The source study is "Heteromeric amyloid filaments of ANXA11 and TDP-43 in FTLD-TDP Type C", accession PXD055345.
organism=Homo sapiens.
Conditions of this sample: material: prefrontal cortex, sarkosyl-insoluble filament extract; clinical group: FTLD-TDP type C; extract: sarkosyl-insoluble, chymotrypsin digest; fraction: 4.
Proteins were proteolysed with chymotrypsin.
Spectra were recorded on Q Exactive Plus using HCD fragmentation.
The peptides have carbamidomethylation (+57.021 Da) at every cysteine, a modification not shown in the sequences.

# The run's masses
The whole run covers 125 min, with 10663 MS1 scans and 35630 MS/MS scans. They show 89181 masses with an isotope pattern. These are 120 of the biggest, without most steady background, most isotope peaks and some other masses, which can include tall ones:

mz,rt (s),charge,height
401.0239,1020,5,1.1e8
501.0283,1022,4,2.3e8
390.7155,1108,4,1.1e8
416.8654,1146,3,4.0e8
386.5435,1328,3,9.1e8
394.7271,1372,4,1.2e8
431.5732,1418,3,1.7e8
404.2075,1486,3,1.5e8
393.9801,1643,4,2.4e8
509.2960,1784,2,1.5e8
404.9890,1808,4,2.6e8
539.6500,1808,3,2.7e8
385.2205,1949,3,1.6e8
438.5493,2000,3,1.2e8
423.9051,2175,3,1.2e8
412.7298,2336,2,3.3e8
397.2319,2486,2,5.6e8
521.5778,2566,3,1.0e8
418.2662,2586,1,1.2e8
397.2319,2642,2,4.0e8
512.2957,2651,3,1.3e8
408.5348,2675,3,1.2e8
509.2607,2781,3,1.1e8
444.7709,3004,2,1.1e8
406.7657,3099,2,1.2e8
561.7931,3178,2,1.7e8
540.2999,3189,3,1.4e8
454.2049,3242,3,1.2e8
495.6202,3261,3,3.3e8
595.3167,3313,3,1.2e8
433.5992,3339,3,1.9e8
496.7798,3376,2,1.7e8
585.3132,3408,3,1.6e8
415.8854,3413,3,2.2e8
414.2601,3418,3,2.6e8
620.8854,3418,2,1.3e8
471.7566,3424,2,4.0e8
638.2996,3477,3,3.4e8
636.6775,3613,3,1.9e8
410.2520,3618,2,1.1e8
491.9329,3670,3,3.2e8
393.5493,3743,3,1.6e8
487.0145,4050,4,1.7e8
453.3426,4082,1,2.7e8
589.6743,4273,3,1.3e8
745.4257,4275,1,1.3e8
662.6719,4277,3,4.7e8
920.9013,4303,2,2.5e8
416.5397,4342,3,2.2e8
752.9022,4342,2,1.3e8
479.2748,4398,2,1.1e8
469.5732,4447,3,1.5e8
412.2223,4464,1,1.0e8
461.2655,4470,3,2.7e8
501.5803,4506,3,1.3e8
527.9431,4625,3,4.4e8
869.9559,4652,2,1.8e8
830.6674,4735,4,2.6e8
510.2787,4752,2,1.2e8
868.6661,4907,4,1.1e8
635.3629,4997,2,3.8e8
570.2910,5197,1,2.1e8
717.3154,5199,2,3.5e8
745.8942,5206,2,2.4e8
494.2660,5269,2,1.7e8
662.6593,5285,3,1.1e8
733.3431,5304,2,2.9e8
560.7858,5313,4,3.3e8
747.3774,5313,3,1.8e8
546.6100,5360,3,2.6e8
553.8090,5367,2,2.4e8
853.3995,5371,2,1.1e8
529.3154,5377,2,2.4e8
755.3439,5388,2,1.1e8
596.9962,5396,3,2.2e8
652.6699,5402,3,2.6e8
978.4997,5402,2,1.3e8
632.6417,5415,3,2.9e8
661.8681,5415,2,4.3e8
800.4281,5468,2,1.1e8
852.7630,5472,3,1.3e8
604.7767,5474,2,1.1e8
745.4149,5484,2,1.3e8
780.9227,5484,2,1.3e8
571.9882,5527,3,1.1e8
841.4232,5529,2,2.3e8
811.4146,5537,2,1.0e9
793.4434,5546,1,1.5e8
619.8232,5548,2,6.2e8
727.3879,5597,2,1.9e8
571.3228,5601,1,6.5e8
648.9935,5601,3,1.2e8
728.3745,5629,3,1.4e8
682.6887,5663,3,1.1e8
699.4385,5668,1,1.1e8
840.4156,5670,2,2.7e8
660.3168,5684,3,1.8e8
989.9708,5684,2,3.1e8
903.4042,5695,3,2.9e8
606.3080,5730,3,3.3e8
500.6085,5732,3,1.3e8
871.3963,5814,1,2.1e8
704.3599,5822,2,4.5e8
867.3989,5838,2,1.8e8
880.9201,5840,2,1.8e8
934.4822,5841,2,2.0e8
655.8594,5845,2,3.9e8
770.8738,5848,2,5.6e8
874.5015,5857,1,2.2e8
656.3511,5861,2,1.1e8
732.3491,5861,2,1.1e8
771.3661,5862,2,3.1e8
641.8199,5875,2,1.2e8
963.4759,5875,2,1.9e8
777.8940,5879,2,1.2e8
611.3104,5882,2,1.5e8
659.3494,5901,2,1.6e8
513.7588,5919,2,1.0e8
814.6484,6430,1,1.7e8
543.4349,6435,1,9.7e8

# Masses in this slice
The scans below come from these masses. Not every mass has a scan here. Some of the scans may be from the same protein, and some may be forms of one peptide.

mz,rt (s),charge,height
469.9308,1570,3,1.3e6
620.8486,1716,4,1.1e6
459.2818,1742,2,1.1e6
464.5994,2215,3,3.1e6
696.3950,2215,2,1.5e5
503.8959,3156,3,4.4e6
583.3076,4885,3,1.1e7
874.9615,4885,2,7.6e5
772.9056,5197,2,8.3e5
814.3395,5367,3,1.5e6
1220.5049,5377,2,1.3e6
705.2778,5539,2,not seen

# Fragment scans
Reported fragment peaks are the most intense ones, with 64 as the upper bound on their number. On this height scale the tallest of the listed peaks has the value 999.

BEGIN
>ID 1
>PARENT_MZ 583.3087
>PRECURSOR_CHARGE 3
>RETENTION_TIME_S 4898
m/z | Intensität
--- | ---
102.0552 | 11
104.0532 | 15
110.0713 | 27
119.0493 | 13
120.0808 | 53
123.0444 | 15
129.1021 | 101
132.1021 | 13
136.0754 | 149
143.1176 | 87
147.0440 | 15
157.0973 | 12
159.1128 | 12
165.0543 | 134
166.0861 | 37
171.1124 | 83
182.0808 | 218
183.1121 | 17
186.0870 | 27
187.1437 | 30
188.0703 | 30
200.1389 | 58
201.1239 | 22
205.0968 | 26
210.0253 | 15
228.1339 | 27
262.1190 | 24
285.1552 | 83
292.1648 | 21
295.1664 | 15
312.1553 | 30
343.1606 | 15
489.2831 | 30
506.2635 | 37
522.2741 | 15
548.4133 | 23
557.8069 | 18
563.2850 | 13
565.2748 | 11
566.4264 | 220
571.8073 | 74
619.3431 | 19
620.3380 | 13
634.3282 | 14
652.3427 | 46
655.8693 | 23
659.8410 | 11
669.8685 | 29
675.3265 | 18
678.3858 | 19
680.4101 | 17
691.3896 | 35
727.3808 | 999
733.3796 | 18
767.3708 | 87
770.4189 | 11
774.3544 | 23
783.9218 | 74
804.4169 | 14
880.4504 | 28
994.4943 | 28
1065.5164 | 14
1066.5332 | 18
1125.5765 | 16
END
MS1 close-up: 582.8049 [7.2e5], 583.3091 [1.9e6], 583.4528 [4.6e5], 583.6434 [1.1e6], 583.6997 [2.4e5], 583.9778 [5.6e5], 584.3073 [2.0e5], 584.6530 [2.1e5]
Identified fragments:
| m/z | ion |
|---|---|
| 136.0754 | imm. Y |
| 159.1128 | a2 |
| 182.0808 | y1 |
| 295.1664 | y2 |
| 312.1553 | int PVD |
| 522.2741 | b9++ |
| 571.8073 | b10++ |
| 620.3380 | b11++ |
| 669.8685 | b12++ |
| 727.3808 | b13++ |
| 774.3544 | b7 |
| 783.9218 | b14++ |
| 1125.5765 | b10-NH3 |
Matches:
1. SVVRGCDRIVPVDIY - 99%
Probably mixed in: VANLDYKVGW [z=2] - b2 171.1124, y1 205.0968, y2 262.1190, b3 285.1552, y4 489.2831, y5 652.3427, y6 767.3708, y7 880.4504, y8 994.4943

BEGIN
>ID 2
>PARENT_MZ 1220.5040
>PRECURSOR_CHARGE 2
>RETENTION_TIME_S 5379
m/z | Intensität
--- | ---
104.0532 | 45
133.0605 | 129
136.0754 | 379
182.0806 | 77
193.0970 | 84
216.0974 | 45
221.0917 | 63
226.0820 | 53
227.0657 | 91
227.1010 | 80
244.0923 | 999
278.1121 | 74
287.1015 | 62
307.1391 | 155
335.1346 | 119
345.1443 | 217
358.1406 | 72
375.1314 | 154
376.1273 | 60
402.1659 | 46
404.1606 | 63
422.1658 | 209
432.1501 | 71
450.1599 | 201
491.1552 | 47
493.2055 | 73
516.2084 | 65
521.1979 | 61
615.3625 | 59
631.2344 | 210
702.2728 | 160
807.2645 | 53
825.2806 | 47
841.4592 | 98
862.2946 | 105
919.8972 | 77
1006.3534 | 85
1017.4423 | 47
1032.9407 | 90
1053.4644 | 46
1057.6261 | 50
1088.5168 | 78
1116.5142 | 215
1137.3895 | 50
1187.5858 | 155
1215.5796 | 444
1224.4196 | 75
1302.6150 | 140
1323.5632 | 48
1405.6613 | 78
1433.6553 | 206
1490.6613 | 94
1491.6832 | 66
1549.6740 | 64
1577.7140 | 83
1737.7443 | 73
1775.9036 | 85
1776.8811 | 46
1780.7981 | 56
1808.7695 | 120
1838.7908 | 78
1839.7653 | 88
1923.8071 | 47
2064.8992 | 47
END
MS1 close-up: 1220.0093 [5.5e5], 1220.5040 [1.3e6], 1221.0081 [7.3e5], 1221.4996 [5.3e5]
Identified fragments:
| m/z | ion |
|---|---|
| 104.0532 | imm. M |
| 136.0754 | imm. Y |
| 182.0806 | y1 |
| 193.0970 | int GY-CO |
| 216.0974 | a2 |
| 221.0917 | int GY |
| 226.0820 | b2-H2O |
| 227.0657 | b2-NH3 |
| 227.1010 | int PE |
| 244.0923 | b2 |
| 278.1121 | int GGY |
| 335.1346 | int GGGY |
| 345.1443 | y2 |
| 358.1406 | int MPE |
| 375.1314 | b3 |
| 376.1273 | int GSCA |
| 402.1659 | y3 |
| 516.2084 | y5 |
| 615.3625 | int PRYVV |
| 631.2344 | y6 |
| 702.2728 | y7 |
| 862.2946 | y8 |
| 919.8972 | y17++ |
| 1006.3534 | y10 |
| 1017.4423 | b8 |
| 1032.9407 | y19++ |
| 1088.5168 | a9 |
| 1116.5142 | b9 |
| 1137.3895 | y11 |
| 1187.5858 | a10 |
| 1215.5796 | b10 |
| 1224.4196 | y12 |
| 1302.6150 | b11 |
| 1405.6613 | a12 |
| 1433.6553 | b12 |
| 1490.6613 | b13 |
| 1577.7140 | b14 |
| 1737.7443 | b15 |
| 1808.7695 | b16 |
| 1838.7908 | y17 |
| 1923.8071 | b17 |
| 2064.8992 | y19 |
Matches:
1. DQMPEPRYVVSMGSCAN(+0.98)GGGYY via the M+1 peak - 90%

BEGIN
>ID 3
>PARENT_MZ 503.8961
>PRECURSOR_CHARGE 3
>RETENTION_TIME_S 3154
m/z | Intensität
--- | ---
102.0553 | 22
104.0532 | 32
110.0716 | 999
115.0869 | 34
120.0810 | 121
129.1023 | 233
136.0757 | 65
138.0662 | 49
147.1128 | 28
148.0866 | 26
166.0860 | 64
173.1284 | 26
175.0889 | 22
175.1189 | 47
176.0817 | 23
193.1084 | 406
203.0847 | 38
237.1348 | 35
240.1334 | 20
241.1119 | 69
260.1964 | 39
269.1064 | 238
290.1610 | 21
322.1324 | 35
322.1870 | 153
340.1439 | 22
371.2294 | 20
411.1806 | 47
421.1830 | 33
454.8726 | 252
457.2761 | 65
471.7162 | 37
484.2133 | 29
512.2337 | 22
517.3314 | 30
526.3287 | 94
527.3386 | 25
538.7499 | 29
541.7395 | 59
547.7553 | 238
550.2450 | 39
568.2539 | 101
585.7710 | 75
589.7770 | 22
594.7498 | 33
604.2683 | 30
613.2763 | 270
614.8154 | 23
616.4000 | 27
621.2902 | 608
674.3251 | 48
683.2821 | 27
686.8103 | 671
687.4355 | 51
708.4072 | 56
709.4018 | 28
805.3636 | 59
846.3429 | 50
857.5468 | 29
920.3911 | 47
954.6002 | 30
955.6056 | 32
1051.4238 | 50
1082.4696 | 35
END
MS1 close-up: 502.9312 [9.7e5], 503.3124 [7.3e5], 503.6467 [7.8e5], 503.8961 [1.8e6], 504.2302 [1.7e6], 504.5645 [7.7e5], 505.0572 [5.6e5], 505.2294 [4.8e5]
Identified fragments:
| m/z | ion |
|---|---|
| 104.0532 | imm. M |
| 110.0716 | imm. H |
| 120.0810 | imm. F |
| 136.0757 | imm. Y |
| 166.0860 | y1 |
| 175.0889 | int MA-CO |
| 203.0847 | int MA |
| 240.1334 | int AAP |
| 241.1119 | a2 |
| 269.1064 | b2 |
| 322.1324 | b3-H2O |
| 322.1870 | y2 |
| 340.1439 | b3 |
| 411.1806 | b4 |
| 471.7162 | b8++ |
| 541.7395 | y8-NH3++ |
| 550.2450 | y4-H2O |
| 568.2539 | y4 |
| 585.7710 | y9++ |
| 594.7498 | b10++ |
| 621.2902 | y10++ |
| 683.2821 | y5 |
| 686.8103 | y11++ |
| 846.3429 | y6 |
| 1082.4696 | y8-NH3 |
Matches:
1. HMAAPRYDMDRF - 99%

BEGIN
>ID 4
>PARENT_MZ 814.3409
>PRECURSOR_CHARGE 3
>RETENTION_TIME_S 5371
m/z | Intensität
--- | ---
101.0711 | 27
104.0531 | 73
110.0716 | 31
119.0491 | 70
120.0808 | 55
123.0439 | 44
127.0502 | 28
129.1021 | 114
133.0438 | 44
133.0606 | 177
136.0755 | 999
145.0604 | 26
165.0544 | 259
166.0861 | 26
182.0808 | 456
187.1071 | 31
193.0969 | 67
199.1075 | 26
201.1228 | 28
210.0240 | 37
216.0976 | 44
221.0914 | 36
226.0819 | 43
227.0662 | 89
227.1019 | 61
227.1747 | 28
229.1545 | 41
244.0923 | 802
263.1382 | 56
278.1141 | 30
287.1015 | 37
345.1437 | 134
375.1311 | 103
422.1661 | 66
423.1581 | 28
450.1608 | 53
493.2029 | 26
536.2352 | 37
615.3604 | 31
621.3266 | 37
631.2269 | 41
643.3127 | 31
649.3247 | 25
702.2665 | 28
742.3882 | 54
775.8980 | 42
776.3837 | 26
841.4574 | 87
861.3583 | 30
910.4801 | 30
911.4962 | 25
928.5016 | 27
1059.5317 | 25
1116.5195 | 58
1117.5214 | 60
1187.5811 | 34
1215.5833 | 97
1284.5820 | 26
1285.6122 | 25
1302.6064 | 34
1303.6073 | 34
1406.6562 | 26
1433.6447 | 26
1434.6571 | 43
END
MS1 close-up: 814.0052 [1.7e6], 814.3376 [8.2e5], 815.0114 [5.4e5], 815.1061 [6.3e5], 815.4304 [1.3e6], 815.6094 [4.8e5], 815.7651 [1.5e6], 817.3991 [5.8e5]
Identified fragments:
| m/z | ion |
|---|---|
| 101.0711 | imm. Q |
| 104.0531 | imm. M |
| 127.0502 | int GS-H2O |
| 133.0438 | imm. C(cam) |
| 136.0755 | imm. Y |
| 145.0604 | int GS |
| 182.0808 | y1 |
| 187.1071 | int VS |
| 193.0969 | int GY-CO |
| 199.1075 | int PE-CO |
| 216.0976 | a2 |
| 221.0914 | int GY |
| 226.0819 | b2-H2O |
| 227.0662 | b2-NH3 |
| 227.1019 | int PE |
| 244.0923 | b2 |
| 263.1382 | int YV |
| 278.1141 | int GGY |
| 345.1437 | y2 |
| 375.1311 | b3 |
| 615.3604 | int PRYVV |
| 631.2269 | y6 |
| 643.3127 | int PEPRY |
| 702.2665 | y7 |
| 742.3882 | int PEPRYV |
| 1116.5195 | b9 |
| 1117.5214 | b9 iso1 |
| 1187.5811 | a10 |
| 1215.5833 | b10 |
| 1284.5820 | b11-H2O |
| 1302.6064 | b11 |
| 1303.6073 | b11 iso1 |
| 1433.6447 | b12 |
| 1434.6571 | b12 iso1 |
Matches:
1. DQMPEPRYVVSMGSCAN(+0.98)GGGYY via the M+2 peak - 90%

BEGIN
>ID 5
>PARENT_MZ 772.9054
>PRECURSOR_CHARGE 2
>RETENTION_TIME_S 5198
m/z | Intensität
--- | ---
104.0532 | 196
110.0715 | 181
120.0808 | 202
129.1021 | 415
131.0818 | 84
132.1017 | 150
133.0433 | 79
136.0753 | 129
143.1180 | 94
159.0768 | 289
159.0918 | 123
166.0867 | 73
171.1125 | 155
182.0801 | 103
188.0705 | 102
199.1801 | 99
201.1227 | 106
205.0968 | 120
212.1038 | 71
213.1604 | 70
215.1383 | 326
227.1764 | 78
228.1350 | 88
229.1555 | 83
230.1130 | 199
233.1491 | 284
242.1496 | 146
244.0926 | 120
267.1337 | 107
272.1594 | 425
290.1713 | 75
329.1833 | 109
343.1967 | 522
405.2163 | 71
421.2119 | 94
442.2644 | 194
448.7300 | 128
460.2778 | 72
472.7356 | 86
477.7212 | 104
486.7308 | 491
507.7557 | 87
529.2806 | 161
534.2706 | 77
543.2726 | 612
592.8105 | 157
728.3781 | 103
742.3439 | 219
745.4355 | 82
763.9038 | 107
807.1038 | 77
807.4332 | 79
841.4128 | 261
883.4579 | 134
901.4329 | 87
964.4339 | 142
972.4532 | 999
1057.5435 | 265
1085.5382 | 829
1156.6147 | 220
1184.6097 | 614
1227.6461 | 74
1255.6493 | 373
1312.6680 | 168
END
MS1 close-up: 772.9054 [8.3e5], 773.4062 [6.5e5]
Identified fragments:
| m/z | ion |
|---|---|
| 104.0532 | imm. M |
| 131.0818 | a2 |
| 132.1017 | y1 |
| 143.1180 | int VA-CO |
| 159.0768 | b2 |
| 171.1125 | int VA |
| 212.1038 | int AGT-H2O |
| 213.1604 | int IV |
| 215.1383 | y2-H2O |
| 228.1350 | a3 |
| 230.1130 | int AGT |
| 233.1491 | y2 |
| 272.1594 | y3-H2O |
| 290.1713 | y3 |
| 329.1833 | int VAGT |
| 343.1967 | y4-H2O |
| 421.2119 | b8++ |
| 442.2644 | y5-H2O |
| 460.2778 | y5 |
| 477.7212 | b9-H2O++ |
| 486.7308 | b9++ |
| 534.2706 | b10-H2O++ |
| 543.2726 | b10++ |
| 592.8105 | b11++ |
| 728.3781 | y14-H2O++ |
| 742.3439 | b7 |
| 763.9038 | p-H2O++ |
| 841.4128 | b8 |
| 972.4532 | b9 |
| 1057.5435 | a10 |
| 1085.5382 | b10 |
| 1156.6147 | a11 |
| 1184.6097 | b11 |
| 1227.6461 | a12 |
| 1255.6493 | b12 |
| 1312.6680 | b13 |
Matches:
1. ASPRQSDVMIVAGTL - 99%

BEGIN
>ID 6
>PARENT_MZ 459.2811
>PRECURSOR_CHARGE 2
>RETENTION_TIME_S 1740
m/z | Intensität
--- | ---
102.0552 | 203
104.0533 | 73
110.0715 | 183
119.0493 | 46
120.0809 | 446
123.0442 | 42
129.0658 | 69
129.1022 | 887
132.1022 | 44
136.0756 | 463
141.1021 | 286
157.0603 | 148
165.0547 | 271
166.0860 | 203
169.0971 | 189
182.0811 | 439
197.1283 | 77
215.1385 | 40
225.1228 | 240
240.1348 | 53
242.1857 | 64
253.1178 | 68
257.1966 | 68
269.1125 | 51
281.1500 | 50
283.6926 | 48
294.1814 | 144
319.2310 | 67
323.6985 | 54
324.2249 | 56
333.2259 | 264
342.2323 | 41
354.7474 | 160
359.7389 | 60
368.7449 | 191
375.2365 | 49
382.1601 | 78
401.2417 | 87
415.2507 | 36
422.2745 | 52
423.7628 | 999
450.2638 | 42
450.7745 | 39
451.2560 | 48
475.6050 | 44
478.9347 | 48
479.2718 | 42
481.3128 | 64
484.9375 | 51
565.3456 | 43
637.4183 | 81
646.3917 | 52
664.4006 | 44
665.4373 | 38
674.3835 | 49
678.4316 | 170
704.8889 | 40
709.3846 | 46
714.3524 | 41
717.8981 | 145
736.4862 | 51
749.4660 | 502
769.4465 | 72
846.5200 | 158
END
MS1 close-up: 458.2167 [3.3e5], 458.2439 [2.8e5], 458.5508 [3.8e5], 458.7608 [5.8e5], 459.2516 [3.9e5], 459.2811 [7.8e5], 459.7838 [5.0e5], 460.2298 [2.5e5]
Identified fragments:
| m/z | ion |
|---|---|
| 136.0756 | imm. Y |
| 141.1021 | a2 |
| 169.0971 | b2 |
| 182.0811 | y1 |
| 240.1348 | b3 |
| 281.1500 | y2 |
| 359.7389 | b7-H2O++ |
| 368.7449 | b7++ |
| 375.2365 | y6++ |
| 415.2507 | y7-NH3++ |
| 423.7628 | y7++ |
| 565.3456 | y4 |
| 637.4183 | b6 |
| 678.4316 | y5 |
| 736.4862 | b7 |
| 749.4660 | y6 |
| 846.5200 | y7 |
Matches:
1. APALRKVY - 99%

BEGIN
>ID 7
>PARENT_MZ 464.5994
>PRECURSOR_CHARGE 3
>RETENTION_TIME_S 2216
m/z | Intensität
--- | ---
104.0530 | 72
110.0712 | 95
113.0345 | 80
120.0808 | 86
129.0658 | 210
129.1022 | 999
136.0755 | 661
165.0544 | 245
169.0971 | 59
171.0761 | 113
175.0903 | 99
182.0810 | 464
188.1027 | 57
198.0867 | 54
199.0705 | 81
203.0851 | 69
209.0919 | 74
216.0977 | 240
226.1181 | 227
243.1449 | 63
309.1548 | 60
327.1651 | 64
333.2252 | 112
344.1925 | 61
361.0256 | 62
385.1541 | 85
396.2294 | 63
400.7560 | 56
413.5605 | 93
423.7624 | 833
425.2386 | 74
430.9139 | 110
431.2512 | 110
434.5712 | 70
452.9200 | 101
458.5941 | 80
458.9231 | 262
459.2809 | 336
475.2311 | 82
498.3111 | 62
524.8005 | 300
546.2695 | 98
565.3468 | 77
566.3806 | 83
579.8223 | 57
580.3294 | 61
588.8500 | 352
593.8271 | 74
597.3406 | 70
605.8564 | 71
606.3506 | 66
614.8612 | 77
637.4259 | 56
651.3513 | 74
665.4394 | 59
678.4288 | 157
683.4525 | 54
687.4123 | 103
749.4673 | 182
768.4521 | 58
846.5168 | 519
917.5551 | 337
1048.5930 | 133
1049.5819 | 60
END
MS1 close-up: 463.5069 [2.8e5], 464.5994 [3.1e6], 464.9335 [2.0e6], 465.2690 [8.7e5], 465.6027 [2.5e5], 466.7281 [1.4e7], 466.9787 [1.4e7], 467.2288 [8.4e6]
Relative to scan 6, this peptide measures about 474.23 Da heavier. Shared peaks include that scan's y1, y4, y5, y6, y7 and y7++. Moved by the same mass, divided by the ion's charge: that scan's b7++ to 605.8564 (b11++ here).
Identified fragments:
| m/z | ion |
|---|---|
| 104.0530 | imm. M |
| 136.0755 | imm. Y |
| 169.0971 | int AP |
| 175.0903 | int MA-CO |
| 182.0810 | y1 |
| 188.1027 | a2 |
| 198.0867 | b2-H2O |
| 199.0705 | b2-NH3 |
| 203.0851 | int MA |
| 216.0977 | b2 |
| 243.1449 | int NK |
| 327.1651 | b3-NH3 |
| 344.1925 | b3 |
| 423.7624 | y7++ |
| 430.9139 | y11+++ |
| 431.2512 | y11+++ iso1 |
| 458.5941 | p-H2O+++ |
| 458.9231 | p-NH3+++ |
| 459.2809 | y8++ |
| 475.2311 | b4 |
| 524.8005 | y9++ |
| 546.2695 | b5 |
| 565.3468 | y4 |
| 566.3806 | int PALRK |
| 580.3294 | y10-NH3++ |
| 588.8500 | y10++ |
| 597.3406 | b11-NH3++ |
| 605.8564 | b11++ |
| 678.4288 | y5 |
| 749.4673 | y6 |
| 846.5168 | y7 |
| 917.5551 | y8 |
| 1048.5930 | y9 |
Matches:
1. TNKMAPALRKVY - 99%

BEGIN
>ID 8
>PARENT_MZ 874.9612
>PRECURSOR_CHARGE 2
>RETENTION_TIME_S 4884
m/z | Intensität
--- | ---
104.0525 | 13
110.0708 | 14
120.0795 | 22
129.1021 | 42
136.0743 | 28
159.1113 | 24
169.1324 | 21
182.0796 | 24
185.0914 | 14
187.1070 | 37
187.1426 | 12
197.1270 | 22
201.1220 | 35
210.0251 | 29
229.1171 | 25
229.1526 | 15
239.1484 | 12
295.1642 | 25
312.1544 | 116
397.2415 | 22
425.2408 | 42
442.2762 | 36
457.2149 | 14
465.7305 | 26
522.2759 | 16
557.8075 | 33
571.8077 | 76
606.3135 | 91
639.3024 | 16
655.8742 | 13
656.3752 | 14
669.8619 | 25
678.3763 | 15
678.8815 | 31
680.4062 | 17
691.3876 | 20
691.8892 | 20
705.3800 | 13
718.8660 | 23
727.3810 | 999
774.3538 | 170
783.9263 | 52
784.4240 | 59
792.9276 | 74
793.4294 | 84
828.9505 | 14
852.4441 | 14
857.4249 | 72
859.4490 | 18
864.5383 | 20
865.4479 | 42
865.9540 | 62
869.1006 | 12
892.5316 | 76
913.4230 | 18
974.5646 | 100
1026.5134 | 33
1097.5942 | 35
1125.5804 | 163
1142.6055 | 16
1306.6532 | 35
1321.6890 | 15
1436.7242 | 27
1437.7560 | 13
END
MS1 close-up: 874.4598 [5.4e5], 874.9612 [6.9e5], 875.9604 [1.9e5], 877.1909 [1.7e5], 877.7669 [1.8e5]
Identified fragments:
| m/z | ion |
|---|---|
| 136.0743 | imm. Y |
| 159.1113 | a2 |
| 169.1324 | int VP-CO |
| 182.0796 | y1 |
| 187.1070 | b2 |
| 197.1270 | int VP |
| 201.1220 | int DI-CO |
| 229.1171 | int DI |
| 295.1642 | y2 |
| 312.1544 | int PVD |
| 425.2408 | int PVDI |
| 442.2762 | b4 |
| 457.2149 | b8-NH3++ |
| 465.7305 | b8++ |
| 522.2759 | b9++ |
| 571.8077 | b10++ |
| 606.3135 | y5 |
| 669.8619 | b12++ |
| 705.3800 | y6 |
| 718.8660 | b13-NH3++ |
| 727.3810 | b13++ |
| 774.3538 | b7 |
| 783.9263 | b14++ |
| 784.4240 | b14++ iso1 |
| 865.4479 | p-H2O++ |
| 865.9540 | p-NH3++ |
| 913.4230 | b8-NH3 |
| 974.5646 | y8 |
| 1026.5134 | b9-NH3 |
| 1125.5804 | b10-NH3 |
| 1142.6055 | b10 |
| 1306.6532 | y11 |
| 1321.6890 | b12-NH3 |
| 1436.7242 | b13-NH3 |
Matches:
1. SVVRGCDRIVPVDIY via the M+1 peak - 99%

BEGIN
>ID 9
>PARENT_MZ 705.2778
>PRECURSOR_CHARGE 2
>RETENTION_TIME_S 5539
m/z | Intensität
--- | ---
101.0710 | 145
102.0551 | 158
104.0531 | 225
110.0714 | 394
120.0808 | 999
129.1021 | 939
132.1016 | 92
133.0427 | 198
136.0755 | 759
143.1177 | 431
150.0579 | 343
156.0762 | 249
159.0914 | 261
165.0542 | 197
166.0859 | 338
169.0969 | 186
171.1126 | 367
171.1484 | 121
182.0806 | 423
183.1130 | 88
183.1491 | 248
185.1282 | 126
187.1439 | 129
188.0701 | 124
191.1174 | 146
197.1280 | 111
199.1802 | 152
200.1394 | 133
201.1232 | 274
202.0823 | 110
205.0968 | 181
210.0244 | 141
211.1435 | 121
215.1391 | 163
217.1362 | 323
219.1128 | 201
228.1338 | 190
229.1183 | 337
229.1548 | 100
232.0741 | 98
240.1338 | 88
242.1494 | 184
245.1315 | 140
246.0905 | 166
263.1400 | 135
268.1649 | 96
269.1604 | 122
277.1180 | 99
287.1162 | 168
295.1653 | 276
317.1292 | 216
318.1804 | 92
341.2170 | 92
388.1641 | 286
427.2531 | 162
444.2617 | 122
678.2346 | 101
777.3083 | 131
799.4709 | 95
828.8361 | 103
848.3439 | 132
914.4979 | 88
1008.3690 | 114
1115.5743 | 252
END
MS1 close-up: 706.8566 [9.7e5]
Identified fragments:
| m/z | ion |
|---|---|
| 102.0551 | imm. E |
| 104.0531 | imm. M |
| 110.0714 | imm. H |
| 133.0427 | imm. C(cam) |
| 143.1177 | a2 |
| 150.0579 | y1 |
| 171.1126 | b2 |
| 242.1494 | b3 |
| 287.1162 | y2 |
| 678.2346 | y5 |
| 777.3083 | y6 |
| 848.3439 | y7 |
| 1008.3690 | y8 |
Matches:
1. GLACCAVEMMHM - 99%

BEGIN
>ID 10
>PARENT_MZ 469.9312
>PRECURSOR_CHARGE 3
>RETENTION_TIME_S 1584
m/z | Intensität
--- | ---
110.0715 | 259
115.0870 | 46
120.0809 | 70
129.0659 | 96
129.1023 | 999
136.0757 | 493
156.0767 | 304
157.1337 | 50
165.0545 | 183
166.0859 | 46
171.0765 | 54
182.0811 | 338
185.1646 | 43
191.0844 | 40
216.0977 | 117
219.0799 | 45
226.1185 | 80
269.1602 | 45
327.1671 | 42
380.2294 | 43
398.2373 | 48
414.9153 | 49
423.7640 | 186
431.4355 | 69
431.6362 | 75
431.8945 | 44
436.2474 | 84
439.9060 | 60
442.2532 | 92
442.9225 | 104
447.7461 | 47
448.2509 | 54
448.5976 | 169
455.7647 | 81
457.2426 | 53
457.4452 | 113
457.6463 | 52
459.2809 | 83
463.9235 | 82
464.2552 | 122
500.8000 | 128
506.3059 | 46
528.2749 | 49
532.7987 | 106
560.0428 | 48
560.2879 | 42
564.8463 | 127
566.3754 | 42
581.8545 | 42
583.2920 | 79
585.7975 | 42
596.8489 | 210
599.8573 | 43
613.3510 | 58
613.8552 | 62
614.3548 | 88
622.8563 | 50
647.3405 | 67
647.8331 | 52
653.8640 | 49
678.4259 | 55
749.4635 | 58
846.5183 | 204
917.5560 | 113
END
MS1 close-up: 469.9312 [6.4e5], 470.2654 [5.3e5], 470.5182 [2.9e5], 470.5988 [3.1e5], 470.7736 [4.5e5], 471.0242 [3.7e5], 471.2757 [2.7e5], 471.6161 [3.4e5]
Against scan 7, the neutral mass is about 16.00 Da heavier. The peaks in common include scan 7's b2, y1, y5, y6, y7, y7++, y8 and y8++. Moved by the same mass, divided by the ion's charge: that scan's b11++ to 613.8552, y9++ to 532.7987, y10++ to 596.8489, y11+++ to 436.2474.
Identified fragments:
| m/z | ion |
|---|---|
| 136.0757 | imm. Y |
| 182.0811 | y1 |
| 216.0977 | b2 |
| 327.1671 | b3-NH3 |
| 423.7640 | y7++ |
| 436.2474 | y11+++ |
| 448.5976 | p-CH4SO+++ |
| 459.2809 | y8++ |
| 463.9235 | p-H2O+++ |
| 464.2552 | p-NH3+++ |
| 500.8000 | y9-CH4SO++ |
| 532.7987 | y9++ |
| 564.8463 | y10-CH4SO++ |
| 566.3754 | int PALRK |
| 596.8489 | y10++ |
| 613.8552 | b11++ |
| 614.3548 | b11++ iso1 |
| 653.8640 | y11++ |
| 678.4259 | y5 |
| 749.4635 | y6 |
| 846.5183 | y7 |
| 917.5560 | y8 |
Matches:
1. TNKM(+15.99)APALRKVY - 99%

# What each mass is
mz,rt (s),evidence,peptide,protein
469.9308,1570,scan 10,TNKM(+15.99)APALRKVY,NDUFS7
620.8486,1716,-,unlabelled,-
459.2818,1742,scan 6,APALRKVY,NDUFS7
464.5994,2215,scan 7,TNKMAPALRKVY,NDUFS7
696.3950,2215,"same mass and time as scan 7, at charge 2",TNKMAPALRKVY,NDUFS7
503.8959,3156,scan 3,HMAAPRYDMDRF,NDUFS7
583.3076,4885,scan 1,SVVRGCDRIVPVDIY,NDUFS7
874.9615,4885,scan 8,SVVRGCDRIVPVDIY via the M+1 peak,NDUFS7
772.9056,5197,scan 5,ASPRQSDVMIVAGTL,NDUFS7
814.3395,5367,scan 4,DQMPEPRYVVSMGSCAN(+0.98)GGGYY via the M+2 peak,NDUFS7
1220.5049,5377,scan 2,DQMPEPRYVVSMGSCAN(+0.98)GGGYY via the M+1 peak,NDUFS7
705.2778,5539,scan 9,GLACCAVEMMHM,NDUFS7

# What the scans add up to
- Scans 1, 2, 3, 4, 5, 6, 7, 8, 9 and 10: 7 peptides of NADH dehydrogenase [ubiquinone] iron-sulfur protein 7, mitochondrial (NDUFS7, O75251). These scans cover residues 85-106, 112-160 and 165-179 of its 213 residues.